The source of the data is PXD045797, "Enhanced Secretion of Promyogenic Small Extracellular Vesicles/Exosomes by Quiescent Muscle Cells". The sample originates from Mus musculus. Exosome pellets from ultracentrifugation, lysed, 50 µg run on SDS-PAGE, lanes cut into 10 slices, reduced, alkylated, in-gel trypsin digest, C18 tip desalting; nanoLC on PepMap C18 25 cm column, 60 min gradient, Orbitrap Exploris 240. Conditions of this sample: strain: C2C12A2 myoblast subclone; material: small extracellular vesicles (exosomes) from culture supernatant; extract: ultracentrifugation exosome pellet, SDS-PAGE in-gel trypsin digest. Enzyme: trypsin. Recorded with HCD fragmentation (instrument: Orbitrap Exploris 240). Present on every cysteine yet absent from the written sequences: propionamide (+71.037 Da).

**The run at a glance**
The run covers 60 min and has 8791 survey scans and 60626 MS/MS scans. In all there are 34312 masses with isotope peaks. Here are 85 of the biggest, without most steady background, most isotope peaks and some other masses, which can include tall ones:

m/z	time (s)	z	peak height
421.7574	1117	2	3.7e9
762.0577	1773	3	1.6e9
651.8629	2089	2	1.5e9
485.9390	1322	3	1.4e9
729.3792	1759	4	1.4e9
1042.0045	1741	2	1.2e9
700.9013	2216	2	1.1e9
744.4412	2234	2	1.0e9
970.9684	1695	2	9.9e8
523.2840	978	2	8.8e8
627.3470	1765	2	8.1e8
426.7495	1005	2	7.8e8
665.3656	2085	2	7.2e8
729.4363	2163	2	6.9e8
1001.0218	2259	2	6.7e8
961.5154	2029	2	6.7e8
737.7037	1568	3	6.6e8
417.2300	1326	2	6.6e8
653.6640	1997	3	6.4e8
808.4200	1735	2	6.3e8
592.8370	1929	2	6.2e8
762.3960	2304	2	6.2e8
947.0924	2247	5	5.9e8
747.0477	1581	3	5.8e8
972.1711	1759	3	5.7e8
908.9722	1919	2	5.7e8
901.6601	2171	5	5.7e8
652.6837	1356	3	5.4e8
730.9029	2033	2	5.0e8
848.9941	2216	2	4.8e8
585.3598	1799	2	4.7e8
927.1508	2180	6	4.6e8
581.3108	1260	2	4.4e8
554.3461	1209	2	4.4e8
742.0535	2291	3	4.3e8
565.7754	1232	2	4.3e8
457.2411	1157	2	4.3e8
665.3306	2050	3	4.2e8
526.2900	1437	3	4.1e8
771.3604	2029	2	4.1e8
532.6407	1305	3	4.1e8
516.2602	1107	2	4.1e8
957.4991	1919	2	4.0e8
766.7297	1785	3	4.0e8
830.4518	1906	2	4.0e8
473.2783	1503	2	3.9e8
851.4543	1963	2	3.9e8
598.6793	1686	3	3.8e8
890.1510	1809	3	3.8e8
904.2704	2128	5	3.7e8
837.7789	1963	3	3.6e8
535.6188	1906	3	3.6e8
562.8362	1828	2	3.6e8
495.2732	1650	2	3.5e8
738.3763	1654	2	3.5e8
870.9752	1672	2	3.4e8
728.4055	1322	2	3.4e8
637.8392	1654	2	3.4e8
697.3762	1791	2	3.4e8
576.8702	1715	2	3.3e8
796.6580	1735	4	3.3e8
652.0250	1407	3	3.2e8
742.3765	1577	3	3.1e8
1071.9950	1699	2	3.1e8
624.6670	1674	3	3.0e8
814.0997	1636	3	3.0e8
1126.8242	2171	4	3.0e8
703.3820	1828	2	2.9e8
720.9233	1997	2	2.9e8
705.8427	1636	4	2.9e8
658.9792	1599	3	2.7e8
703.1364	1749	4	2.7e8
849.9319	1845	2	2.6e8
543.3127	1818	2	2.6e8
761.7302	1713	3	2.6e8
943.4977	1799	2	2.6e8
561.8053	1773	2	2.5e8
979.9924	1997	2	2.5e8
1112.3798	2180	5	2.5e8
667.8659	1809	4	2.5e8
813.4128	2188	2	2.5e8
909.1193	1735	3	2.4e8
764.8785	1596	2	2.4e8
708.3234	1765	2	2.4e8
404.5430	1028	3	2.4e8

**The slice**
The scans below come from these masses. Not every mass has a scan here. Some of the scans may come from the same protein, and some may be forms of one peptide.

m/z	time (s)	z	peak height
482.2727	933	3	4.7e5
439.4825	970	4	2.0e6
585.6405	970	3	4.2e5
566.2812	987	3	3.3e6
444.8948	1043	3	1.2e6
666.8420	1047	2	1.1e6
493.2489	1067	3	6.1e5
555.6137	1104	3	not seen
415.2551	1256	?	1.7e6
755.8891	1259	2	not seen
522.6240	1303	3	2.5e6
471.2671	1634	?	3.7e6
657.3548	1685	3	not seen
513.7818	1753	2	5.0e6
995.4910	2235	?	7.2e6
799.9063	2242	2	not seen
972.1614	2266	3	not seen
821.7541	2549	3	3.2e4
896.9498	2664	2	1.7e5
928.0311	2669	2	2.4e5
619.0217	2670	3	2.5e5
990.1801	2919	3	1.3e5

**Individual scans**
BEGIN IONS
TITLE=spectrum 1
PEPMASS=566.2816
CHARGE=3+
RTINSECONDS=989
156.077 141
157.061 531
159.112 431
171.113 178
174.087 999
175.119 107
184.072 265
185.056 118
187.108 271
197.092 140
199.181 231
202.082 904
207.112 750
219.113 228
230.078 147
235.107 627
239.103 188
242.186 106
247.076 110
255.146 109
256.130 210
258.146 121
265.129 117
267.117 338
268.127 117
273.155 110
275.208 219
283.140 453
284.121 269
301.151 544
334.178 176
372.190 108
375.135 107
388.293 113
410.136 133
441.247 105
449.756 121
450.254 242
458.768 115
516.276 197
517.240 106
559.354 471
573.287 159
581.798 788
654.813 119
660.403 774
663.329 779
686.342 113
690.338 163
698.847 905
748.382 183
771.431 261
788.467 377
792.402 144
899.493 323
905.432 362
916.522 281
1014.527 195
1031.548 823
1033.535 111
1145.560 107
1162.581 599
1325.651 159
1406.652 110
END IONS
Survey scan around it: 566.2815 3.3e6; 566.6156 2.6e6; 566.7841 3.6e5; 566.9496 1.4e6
Candidate: NSVAYMDQQTGNLKK, 99%
Explained peaks: 159.112 (internal SV-CO); 171.113 (internal VA); 174.087 (a2+); 184.072 (b2-H2O+); 185.056 (b2-NH3+); 187.108 (internal SV); 202.082 (b2+); 207.112 (internal AY-CO); 235.107 (internal AY); 242.186 (internal LK); 247.076 (internal MD); 258.146 (internal SVA); 273.155 (a3+); 275.208 (y2+); 283.140 (b3-H2O+); 284.121 (b3-NH3+); 301.151 (b3+); 334.178 (internal VAY); 372.190 (b4+); 375.135 (internal MDQ); 388.293 (y3+); 410.136 (internal YMD); 449.756 (y8-H2O++); 450.254 (y8-NH3++); 458.768 (y8++); 516.276 (y9++); 517.240 (b5-H2O+); 559.354 (y5+); 573.287 (y10-NH3++); 581.798 (y10++); 654.813 (y11-NH3++); 660.403 (y6+); 663.329 (y11++); 690.338 (y12-NH3++); 698.847 (y12++); 748.382 (y13++); 771.431 (y7-NH3+); 788.467 (y7+); 899.493 (y8-NH3+); 916.522 (y8+); 1014.527 (y9-NH3+); 1031.548 (y9+); 1145.560 (y10-NH3+); 1162.581 (y10+); 1325.651 (y11+)

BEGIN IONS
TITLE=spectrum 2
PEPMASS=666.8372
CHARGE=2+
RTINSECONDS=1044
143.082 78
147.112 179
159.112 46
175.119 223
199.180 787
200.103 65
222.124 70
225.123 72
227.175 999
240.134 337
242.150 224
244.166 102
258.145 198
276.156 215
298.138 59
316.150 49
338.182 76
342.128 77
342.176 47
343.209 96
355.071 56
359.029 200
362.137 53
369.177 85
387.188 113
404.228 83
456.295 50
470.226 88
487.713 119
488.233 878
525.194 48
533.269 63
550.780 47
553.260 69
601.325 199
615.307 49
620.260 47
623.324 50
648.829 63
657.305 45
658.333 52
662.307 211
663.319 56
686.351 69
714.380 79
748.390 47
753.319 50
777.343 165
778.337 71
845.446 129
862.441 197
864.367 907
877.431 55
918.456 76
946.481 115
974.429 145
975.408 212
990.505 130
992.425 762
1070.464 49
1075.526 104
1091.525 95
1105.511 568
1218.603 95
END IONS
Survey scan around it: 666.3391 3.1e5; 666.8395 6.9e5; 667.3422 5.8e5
Candidate: EKETMIIPDEK, 99%
Explained peaks: 147.112 (y1+); 240.134 (b2-H2O+); 258.145 (b2+); 276.156 (y2+); 342.128 (internal PDE); 362.137 (internal ETM); 369.177 (b3-H2O+); 387.188 (b3+); 470.226 (b4-H2O+); 488.233 (b4+); 601.325 (y5+); 658.333 (precursor-NH3++); 845.446 (b7+); 946.481 (y8+); 1075.526 (y9+)

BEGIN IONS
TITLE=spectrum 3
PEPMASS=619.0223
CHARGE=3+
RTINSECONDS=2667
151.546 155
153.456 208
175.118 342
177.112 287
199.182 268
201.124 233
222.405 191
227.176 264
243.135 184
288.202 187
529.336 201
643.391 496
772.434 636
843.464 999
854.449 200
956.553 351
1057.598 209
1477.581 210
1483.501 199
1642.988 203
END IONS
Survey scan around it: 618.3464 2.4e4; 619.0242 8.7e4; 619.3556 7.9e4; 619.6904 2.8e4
Candidate: LSLLEELTLAENQLLR, 99%
Explained peaks: 175.118 (y1+); 199.182 (internal LL-CO); 201.124 (b2+); 227.176 (internal LL); 243.135 (internal LE); 288.202 (y2+); 529.336 (y4+); 643.391 (y5+); 772.434 (y6+); 843.464 (y7+); 956.553 (y8+); 1057.598 (y9+)

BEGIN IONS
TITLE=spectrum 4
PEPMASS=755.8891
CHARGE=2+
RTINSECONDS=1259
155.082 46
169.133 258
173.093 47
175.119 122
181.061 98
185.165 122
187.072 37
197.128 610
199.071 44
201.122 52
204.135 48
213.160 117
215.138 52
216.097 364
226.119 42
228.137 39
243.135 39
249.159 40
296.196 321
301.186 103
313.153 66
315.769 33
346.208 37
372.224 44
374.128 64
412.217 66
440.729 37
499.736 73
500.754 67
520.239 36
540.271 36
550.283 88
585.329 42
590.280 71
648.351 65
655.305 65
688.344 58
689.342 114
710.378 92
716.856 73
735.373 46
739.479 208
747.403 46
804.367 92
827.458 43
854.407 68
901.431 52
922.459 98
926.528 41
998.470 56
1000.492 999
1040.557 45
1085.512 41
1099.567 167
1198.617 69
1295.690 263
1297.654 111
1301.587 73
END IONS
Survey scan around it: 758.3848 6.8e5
Candidate: SQPVVPVDVEDQAK, 99%
Explained peaks: 169.133 (internal PV-CO); 197.128 (internal PV); 199.071 (b2-NH3+); 201.122 (y2-NH3+); 216.097 (b2+); 226.119 (internal QP); 296.196 (internal PVV); 313.153 (b3+); 346.208 (y3+); 412.217 (b4+); 500.754 (y9++); 550.283 (y10++); 590.280 (y5+); 648.351 (y12++); 689.342 (y6+); 804.367 (y7+); 1000.492 (y9+); 1099.567 (y10+); 1198.617 (y11+); 1295.690 (y12+)

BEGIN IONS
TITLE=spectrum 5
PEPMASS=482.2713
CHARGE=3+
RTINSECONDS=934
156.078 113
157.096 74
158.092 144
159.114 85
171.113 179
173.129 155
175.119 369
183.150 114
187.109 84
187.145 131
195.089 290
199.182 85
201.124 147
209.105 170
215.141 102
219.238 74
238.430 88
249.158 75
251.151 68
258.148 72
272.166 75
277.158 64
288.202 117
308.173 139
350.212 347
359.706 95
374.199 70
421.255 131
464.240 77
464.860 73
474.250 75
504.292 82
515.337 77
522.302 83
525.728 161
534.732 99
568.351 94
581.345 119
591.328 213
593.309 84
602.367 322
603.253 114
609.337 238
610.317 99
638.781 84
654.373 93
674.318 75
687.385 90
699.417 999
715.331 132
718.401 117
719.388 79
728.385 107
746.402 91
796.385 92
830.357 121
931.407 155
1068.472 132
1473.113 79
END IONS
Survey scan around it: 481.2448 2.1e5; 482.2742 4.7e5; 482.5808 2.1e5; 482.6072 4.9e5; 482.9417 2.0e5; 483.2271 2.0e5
Candidate: HGLITSHPSQVLR, 99%
Explained peaks: 158.092 (y1-NH3+); 171.113 (internal GL); 175.119 (y1+); 187.145 (internal IT-CO); 195.089 (b2+); 215.141 (internal IT); 288.202 (y2+); 308.173 (b3+); 350.212 (y6++); 421.255 (b4+); 504.292 (b5-H2O+); 515.337 (y4+); 522.302 (b5+); 581.345 (a6+); 591.328 (b6-H2O+); 602.367 (y5+); 609.337 (b6+); 654.373 (y12++); 699.417 (y6+); 718.401 (a7+); 728.385 (b7-H2O+); 746.402 (b7+)

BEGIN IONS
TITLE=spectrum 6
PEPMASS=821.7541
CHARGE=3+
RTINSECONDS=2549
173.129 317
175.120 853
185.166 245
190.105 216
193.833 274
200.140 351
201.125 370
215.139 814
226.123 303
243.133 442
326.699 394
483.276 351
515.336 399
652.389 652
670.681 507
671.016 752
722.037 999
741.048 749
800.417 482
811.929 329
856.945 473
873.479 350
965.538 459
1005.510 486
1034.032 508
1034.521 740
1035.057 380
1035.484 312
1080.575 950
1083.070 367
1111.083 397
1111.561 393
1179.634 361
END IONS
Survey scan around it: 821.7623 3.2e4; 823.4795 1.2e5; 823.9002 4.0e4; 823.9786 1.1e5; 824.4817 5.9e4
Candidate: LEGPGPAELYQEVDEAIHQLVR, 99%
Explained peaks: 175.120 (y1+); 215.139 (a2+); 243.133 (b2+); 326.699 (y5++); 483.276 (y8++); 515.336 (y4+); 652.389 (y5+); 722.037 (y19+++); 741.048 (y20+++); 800.417 (y13++); 856.945 (y14++); 965.538 (y8+); 1005.510 (y17++); 1034.032 (y18++); 1080.575 (y9+); 1111.083 (y20++); 1179.634 (y10+)

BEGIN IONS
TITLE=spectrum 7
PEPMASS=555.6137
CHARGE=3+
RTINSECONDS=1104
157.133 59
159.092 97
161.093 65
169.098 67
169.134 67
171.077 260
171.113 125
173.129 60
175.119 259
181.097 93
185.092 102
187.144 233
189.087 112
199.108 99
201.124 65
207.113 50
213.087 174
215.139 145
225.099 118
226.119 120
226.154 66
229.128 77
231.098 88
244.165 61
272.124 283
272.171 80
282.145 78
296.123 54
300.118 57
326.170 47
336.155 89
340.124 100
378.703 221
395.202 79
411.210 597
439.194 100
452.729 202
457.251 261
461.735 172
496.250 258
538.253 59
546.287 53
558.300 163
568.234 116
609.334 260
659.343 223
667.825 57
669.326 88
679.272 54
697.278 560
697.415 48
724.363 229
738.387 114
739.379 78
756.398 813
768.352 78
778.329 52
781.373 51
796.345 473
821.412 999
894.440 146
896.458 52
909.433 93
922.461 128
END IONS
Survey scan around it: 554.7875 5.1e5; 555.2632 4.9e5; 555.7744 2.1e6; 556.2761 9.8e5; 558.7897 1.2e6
Candidate: SHDVEEVLPTTPANR, 99%
Explained peaks: 175.119 (y1+); 225.099 (b2+); 229.128 (y4++); 340.124 (b3+); 378.703 (y7++); 439.194 (b4+); 457.251 (y4+); 558.300 (y5+); 568.234 (b5+); 659.343 (y6+); 679.272 (b6-H2O+); 697.278 (b6+); 738.387 (y7-H2O+); 739.379 (y7-NH3+); 756.398 (y7+); 768.352 (a7+); 778.329 (b7-H2O+); 796.345 (b7+); 909.433 (b8+)
Likely co-fragmented peptide: STTPDITGYR, 2+, precursor 555.77. Ions: 189.087 (b2+); 395.202 (y3+); 496.250 (y4+); 609.334 (y5+); 724.363 (y6+); 821.412 (y7+); 922.461 (y8+)

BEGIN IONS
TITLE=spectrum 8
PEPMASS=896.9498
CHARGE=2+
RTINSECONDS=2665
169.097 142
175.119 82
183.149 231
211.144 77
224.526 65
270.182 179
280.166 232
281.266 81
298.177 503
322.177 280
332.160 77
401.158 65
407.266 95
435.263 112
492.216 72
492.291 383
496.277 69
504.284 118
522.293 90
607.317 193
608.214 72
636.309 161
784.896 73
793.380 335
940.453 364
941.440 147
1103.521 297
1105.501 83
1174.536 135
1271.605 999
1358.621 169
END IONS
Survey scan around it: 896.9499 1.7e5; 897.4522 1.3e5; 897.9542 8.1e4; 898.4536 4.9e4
Candidate: (pyro)-QLPLSPAYFGEDGIFR, 99%
Explained peaks: 169.097 (internal PA); 175.119 (y1+); 183.149 (internal LP-CO); 211.144 (internal LP); 280.166 (internal PLS-H2O); 298.177 (internal PLS); 322.177 (b3+); 332.160 (internal PAY); 407.266 (a4+); 435.263 (b4+); 492.291 (y4+); 504.284 (b5-H2O+); 522.293 (b5+); 607.317 (y5+); 636.309 (y11++); 784.896 (y14++); 793.380 (y7+); 940.453 (y8+); 1103.521 (y9+); 1174.536 (y10+); 1271.605 (y11+); 1358.621 (b13+)

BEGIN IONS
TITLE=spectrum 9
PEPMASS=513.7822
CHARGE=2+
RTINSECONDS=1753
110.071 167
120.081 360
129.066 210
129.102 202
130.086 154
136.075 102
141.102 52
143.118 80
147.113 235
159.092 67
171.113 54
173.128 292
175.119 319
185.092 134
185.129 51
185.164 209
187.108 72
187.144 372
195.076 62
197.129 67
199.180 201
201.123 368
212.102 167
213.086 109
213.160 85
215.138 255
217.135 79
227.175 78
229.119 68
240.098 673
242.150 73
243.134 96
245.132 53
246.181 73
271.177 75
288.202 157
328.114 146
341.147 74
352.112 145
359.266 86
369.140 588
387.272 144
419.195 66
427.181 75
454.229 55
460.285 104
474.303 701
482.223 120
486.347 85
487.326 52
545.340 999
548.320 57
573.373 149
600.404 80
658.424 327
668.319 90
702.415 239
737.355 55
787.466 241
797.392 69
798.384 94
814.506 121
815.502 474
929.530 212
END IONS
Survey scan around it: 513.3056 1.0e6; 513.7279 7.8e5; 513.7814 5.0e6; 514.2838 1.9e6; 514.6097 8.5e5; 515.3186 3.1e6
Candidate: (pyro)-QQELASVLR, 99%
Explained peaks: 175.119 (y1+); 185.129 (internal LA); 185.164 (internal VL-CO); 187.108 (internal SV); 212.102 (a2+); 213.160 (internal VL); 215.138 (internal EL-CO); 240.098 (b2+); 243.134 (internal EL); 271.177 (y2-NH3+); 288.202 (y2+); 341.147 (a3+); 352.112 (b3-NH3+); 369.140 (b3+); 387.272 (y3+); 454.229 (a4+); 474.303 (y4+); 482.223 (b4+); 545.340 (y5+); 658.424 (y6+); 787.466 (y7+)

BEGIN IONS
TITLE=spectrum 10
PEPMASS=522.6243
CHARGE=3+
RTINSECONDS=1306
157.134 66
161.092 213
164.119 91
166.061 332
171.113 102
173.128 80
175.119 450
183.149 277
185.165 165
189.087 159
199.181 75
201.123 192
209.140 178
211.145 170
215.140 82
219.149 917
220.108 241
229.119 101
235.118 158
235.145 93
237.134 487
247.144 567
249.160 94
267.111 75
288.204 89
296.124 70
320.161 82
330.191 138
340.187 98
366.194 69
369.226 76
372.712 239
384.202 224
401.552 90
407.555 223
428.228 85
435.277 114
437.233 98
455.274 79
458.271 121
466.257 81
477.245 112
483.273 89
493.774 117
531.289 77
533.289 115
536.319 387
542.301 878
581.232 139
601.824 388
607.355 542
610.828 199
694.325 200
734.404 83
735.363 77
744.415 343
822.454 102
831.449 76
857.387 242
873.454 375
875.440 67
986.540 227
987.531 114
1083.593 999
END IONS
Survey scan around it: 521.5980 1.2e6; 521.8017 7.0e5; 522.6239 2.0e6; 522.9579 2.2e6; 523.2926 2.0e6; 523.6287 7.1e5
Candidate: VFVHPLEHATFLR, 99%
Explained peaks: 175.119 (y1+); 183.149 (internal PL-CO); 209.140 (internal VH-CO); 211.145 (internal PL); 219.149 (a2+); 235.118 (internal HP); 237.134 (internal VH); 247.144 (b2+); 267.111 (internal EH); 288.204 (y2+); 320.161 (internal ATF); 340.187 (internal PLE); 372.712 (y6++); 384.202 (internal FVH); 407.555 (y10+++); 428.228 (y7-H2O++); 437.233 (y7++); 455.274 (a4+); 477.245 (internal HPLE); 483.273 (b4+); 493.774 (y8++); 536.319 (y4+); 542.301 (y9++); 601.824 (y10-H2O++); 607.355 (y5+); 610.828 (y10++); 744.415 (y6+); 822.454 (b7+); 873.454 (y7+); 986.540 (y8+); 1083.593 (y9+)

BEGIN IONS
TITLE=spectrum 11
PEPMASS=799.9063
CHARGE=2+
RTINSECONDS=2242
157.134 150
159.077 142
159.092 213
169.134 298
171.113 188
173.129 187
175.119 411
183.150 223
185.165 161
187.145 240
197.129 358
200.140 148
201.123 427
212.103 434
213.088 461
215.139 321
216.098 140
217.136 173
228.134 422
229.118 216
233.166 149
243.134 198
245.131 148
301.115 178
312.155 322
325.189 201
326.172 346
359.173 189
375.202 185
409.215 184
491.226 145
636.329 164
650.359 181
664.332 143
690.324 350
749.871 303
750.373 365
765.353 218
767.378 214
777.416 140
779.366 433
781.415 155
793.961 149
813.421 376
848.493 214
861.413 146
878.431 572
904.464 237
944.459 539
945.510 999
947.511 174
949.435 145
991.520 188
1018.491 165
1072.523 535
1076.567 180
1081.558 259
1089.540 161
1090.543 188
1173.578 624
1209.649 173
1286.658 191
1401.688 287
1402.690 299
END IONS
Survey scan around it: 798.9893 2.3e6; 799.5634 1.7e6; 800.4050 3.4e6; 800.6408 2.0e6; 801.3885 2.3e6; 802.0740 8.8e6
Candidate: VPDLTQMYQLFSR via the M+1 peak, 99%
Explained peaks: 169.134 (a2+); 175.119 (y1+); 197.129 (b2+); 312.155 (b3+); 326.172 (internal PDL); 409.215 (y3+); 636.329 (b6-H2O+); 650.359 (y5+); 749.871 (y12++); 750.373 (y12++ isotope); 767.378 (b7-H2O+); 813.421 (y6+); 944.459 (y7+); 1072.523 (y8+); 1173.578 (y9+); 1286.658 (y10+); 1401.688 (y11+); 1402.690 (y11+ isotope)

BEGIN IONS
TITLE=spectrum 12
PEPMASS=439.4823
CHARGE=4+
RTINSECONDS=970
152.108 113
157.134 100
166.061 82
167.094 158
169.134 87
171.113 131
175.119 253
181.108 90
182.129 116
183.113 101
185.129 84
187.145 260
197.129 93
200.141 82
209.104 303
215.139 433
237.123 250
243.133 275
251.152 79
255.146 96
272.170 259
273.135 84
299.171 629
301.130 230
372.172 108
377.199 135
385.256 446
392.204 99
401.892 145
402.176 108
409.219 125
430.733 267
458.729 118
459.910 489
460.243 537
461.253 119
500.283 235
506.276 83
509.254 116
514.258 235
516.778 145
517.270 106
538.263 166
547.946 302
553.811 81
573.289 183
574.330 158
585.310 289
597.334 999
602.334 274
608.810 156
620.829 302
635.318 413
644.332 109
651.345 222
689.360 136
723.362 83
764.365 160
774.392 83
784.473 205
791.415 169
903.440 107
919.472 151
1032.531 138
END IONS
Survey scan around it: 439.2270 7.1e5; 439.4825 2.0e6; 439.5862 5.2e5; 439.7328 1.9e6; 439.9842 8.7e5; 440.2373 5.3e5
Candidate: LTYHAHLQGHPDLPR, 99%
Explained peaks: 175.119 (y1+); 181.108 (internal HA-CO); 187.145 (a2+); 197.129 (b2-H2O+); 209.104 (internal HA); 215.139 (b2+); 251.152 (internal HL); 255.146 (y2-NH3+); 272.170 (y2+); 273.135 (internal YH-CO); 299.171 (y5++); 301.130 (internal YH); 385.256 (y3+); 402.176 (internal TYH); 459.910 (y12+++); 460.243 (y8++); 500.283 (y4+); 514.258 (y13+++); 516.778 (y9++); 547.946 (y14+++); 585.310 (y10++); 597.334 (y5+); 620.829 (y11++); 689.360 (y12++); 723.362 (b6+); 774.392 (y7-NH3+); 791.415 (y7+); 919.472 (y8+)

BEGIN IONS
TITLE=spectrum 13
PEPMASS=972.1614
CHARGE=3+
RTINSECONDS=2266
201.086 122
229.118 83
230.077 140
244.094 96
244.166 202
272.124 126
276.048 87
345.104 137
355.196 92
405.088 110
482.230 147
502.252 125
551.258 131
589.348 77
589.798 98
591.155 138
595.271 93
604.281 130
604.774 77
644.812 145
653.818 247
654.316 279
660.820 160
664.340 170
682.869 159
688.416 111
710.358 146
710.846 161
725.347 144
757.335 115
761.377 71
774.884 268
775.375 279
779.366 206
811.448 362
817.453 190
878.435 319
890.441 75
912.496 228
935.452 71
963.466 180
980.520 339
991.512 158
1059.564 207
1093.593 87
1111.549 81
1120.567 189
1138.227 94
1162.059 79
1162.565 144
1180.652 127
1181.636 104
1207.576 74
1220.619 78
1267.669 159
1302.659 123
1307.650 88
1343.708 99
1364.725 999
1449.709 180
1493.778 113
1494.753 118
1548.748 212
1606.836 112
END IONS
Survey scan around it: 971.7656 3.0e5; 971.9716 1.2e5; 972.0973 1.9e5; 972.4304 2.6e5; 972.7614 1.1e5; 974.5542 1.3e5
Candidate: VPGSENELHLTELEPSSLYEVLMVAR via the M+2 peak, 90%
Explained peaks: 272.124 (internal PSS); 482.230 (b9++); 589.348 (y5+); 644.812 (b12-H2O++); 653.818 (b12++); 654.316 (b12++ isotope); 682.869 (y12++); 688.416 (y6+); 710.358 (b13++); 774.884 (b14++); 817.453 (y7+); 935.452 (a9+); 963.466 (b9+); 980.520 (y8+); 1093.593 (y9+); 1162.565 (b21++); 1180.652 (y10+); 1267.669 (y11+); 1364.725 (y12+); 1493.778 (y13+); 1548.748 (b14+); 1606.836 (y14+)

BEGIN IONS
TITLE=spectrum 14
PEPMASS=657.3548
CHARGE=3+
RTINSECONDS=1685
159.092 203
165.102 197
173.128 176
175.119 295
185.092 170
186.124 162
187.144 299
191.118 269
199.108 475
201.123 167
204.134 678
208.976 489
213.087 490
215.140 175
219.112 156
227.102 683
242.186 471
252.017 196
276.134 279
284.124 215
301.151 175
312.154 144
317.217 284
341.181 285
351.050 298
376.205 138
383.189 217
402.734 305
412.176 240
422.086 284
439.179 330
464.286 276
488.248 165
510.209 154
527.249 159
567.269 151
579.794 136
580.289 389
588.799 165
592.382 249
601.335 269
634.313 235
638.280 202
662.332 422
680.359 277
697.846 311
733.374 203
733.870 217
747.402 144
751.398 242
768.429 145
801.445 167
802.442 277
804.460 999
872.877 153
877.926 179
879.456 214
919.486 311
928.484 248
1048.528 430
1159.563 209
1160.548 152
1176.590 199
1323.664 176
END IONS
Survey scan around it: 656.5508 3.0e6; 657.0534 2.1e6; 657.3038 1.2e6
Candidate: IVLHGRDEQAPHREGPR via the M+3 peak, 50%
Explained peaks: 165.102 (y3++); 175.119 (y1+); 376.205 (y6++); 579.794 (y10-H2O++); 580.289 (y10-NH3++); 588.799 (y10++); 751.398 (y6+); 919.486 (y8+); 1159.563 (y10-NH3+); 1176.590 (y10+)

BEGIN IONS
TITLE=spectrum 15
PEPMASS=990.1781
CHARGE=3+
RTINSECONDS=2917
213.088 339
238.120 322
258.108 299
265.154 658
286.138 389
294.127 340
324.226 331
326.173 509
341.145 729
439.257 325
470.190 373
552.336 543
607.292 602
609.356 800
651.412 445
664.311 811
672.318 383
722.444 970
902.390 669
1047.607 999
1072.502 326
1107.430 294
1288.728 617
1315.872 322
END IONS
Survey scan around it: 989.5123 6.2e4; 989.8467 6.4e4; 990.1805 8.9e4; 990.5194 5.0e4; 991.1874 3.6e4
Candidate: LPIIDVAPLDIGAPDQEFGLDIGPACFV via the M+2 peak, 85%
Explained peaks: 213.088 (internal PD); 258.108 (internal QE); 265.154 (y2+); 286.138 (internal DVA); 324.226 (b3+); 326.173 (internal PLD); 341.145 (internal PDQ); 439.257 (internal PIID); 470.190 (internal PDQE); 552.336 (b5+); 607.292 (y5+); 609.356 (internal PIIDVA); 651.412 (b6+); 664.311 (y6+); 722.444 (b7+); 1047.607 (b10+); 1288.728 (b13+)

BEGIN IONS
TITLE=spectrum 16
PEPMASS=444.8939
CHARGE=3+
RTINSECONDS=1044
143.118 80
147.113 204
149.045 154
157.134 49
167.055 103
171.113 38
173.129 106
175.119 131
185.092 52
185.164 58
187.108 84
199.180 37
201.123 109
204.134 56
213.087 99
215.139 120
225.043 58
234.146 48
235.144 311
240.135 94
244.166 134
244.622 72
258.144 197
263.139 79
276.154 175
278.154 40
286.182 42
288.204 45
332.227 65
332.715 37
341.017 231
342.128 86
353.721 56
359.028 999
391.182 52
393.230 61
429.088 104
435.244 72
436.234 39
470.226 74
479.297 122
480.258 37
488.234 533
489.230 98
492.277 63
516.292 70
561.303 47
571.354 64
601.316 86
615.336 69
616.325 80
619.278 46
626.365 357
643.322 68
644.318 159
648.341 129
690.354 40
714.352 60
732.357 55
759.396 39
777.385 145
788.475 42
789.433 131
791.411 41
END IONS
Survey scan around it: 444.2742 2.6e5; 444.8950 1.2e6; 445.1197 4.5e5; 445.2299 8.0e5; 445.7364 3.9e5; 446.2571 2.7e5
The same neutral mass as scan 2, in a different charge state and at about the same time. Shared peaks include scan 2's b2+, b4+, y1+, y2+ and y5+.
Candidate: EKETMIIPDEK, 99%
Explained peaks: 147.113 (y1+); 185.092 (b3-H2O++); 240.135 (b2-H2O+); 244.622 (b4++); 258.144 (b2+); 276.154 (y2+); 342.128 (internal PDE); 391.182 (y3+); 470.226 (b4-H2O+); 488.234 (b4+); 601.316 (y5+); 619.278 (b5+); 714.352 (b6-H2O+); 732.357 (b6+)

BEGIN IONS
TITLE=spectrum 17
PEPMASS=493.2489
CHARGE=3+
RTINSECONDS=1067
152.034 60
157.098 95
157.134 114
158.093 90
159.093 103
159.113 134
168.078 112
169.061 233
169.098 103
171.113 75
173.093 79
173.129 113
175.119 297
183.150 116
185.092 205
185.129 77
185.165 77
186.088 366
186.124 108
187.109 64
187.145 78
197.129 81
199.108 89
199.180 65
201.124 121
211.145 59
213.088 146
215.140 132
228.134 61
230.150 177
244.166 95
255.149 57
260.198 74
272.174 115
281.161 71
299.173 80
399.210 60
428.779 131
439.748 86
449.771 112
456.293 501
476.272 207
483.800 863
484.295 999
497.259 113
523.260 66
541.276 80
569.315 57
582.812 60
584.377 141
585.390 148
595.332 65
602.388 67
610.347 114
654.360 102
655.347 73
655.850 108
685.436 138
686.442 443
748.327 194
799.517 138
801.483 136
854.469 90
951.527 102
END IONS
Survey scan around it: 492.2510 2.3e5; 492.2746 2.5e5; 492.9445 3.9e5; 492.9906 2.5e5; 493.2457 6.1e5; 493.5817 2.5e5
Candidate: GQEPDPSLLEQHK, 90%
Explained peaks: 158.093 (a2+); 168.078 (b2-H2O+); 169.061 (b2-NH3+); 186.088 (b2+); 476.272 (y8++); 523.260 (y4-H2O+); 541.276 (y4+); 654.360 (y5+); 854.469 (y7+); 951.527 (y8+)

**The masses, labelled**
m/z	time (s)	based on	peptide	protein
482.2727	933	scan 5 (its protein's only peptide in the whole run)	HGLITSHPSQVLR	Cdon (rests on one peptide)
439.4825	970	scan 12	LTYHAHLQGHPDLPR	Sgca
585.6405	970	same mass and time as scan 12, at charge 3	LTYHAHLQGHPDLPR	Sgca
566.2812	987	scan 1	NSVAYMDQQTGNLKK	Col1a1
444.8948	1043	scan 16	EKETMIIPDEK	Ogn
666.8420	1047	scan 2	EKETMIIPDEK	Ogn
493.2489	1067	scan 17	GQEPDPSLLEQHK	Pbxip1
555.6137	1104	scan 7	SHDVEEVLPTTPANR	Sgca
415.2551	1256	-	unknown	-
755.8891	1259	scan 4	SQPVVPVDVEDQAK	Pbxip1
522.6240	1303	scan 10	VFVHPLEHATFLR	Sgca
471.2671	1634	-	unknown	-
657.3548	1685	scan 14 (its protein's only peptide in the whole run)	IVLHGRDEQAPHREGPR via the M+3 peak (only a guess)	Coq7, if the peptide is right (rests on one peptide)
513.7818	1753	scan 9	(pyro)-QQELASVLR	Pbxip1
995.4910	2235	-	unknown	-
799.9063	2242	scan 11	VPDLTQMYQLFSR via the M+1 peak	Cul4a
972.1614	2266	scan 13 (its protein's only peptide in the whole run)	VPGSENELHLTELEPSSLYEVLMVAR via the M+2 peak	Cdon (rests on one peptide)
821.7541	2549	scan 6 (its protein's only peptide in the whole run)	LEGPGPAELYQEVDEAIHQLVR	Arhgef40 (rests on one peptide)
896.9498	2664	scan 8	(pyro)-QLPLSPAYFGEDGIFR	Pbxip1
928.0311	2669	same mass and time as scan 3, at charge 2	LSLLEELTLAENQLLR	Ogn
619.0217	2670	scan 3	LSLLEELTLAENQLLR	Ogn
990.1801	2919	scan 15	LPIIDVAPLDIGAPDQEFGLDIGPACFV via the M+2 peak	Col1a1

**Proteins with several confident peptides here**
- Scans 1 and 15: 2 peptides of Collagen alpha-1(I) chain (Col1a1, P11087). These scans cover residues 1361-1375 and 1426-1453 of its 1453 residues.
- Scans 2, 3 and 16: 2 peptides of Mimecan (Ogn, Q62000). These scans cover residues 59-69 and 166-181 of its 298 residues.
- Scans 4, 8, 9 and 17: 4 peptides of Pre-B-cell leukemia transcription factor-interacting protein 1 (Pbxip1, Q3TVI8). These scans cover residues 166-179, 373-385, 608-616 and 631-646 of its 727 residues.
- Scans 5 and 13: 2 peptides of Cell adhesion molecule-related/down-regulated by oncogenes (Cdon, Q32MD9). These scans cover residues 441-453 and 629-654 of its 1250 residues.
- Scans 7, 10 and 12: 3 peptides of Alpha-sarcoglycan (Sgca, P82350). These scans cover residues 35-47, 60-74 and 142-156 of its 387 residues.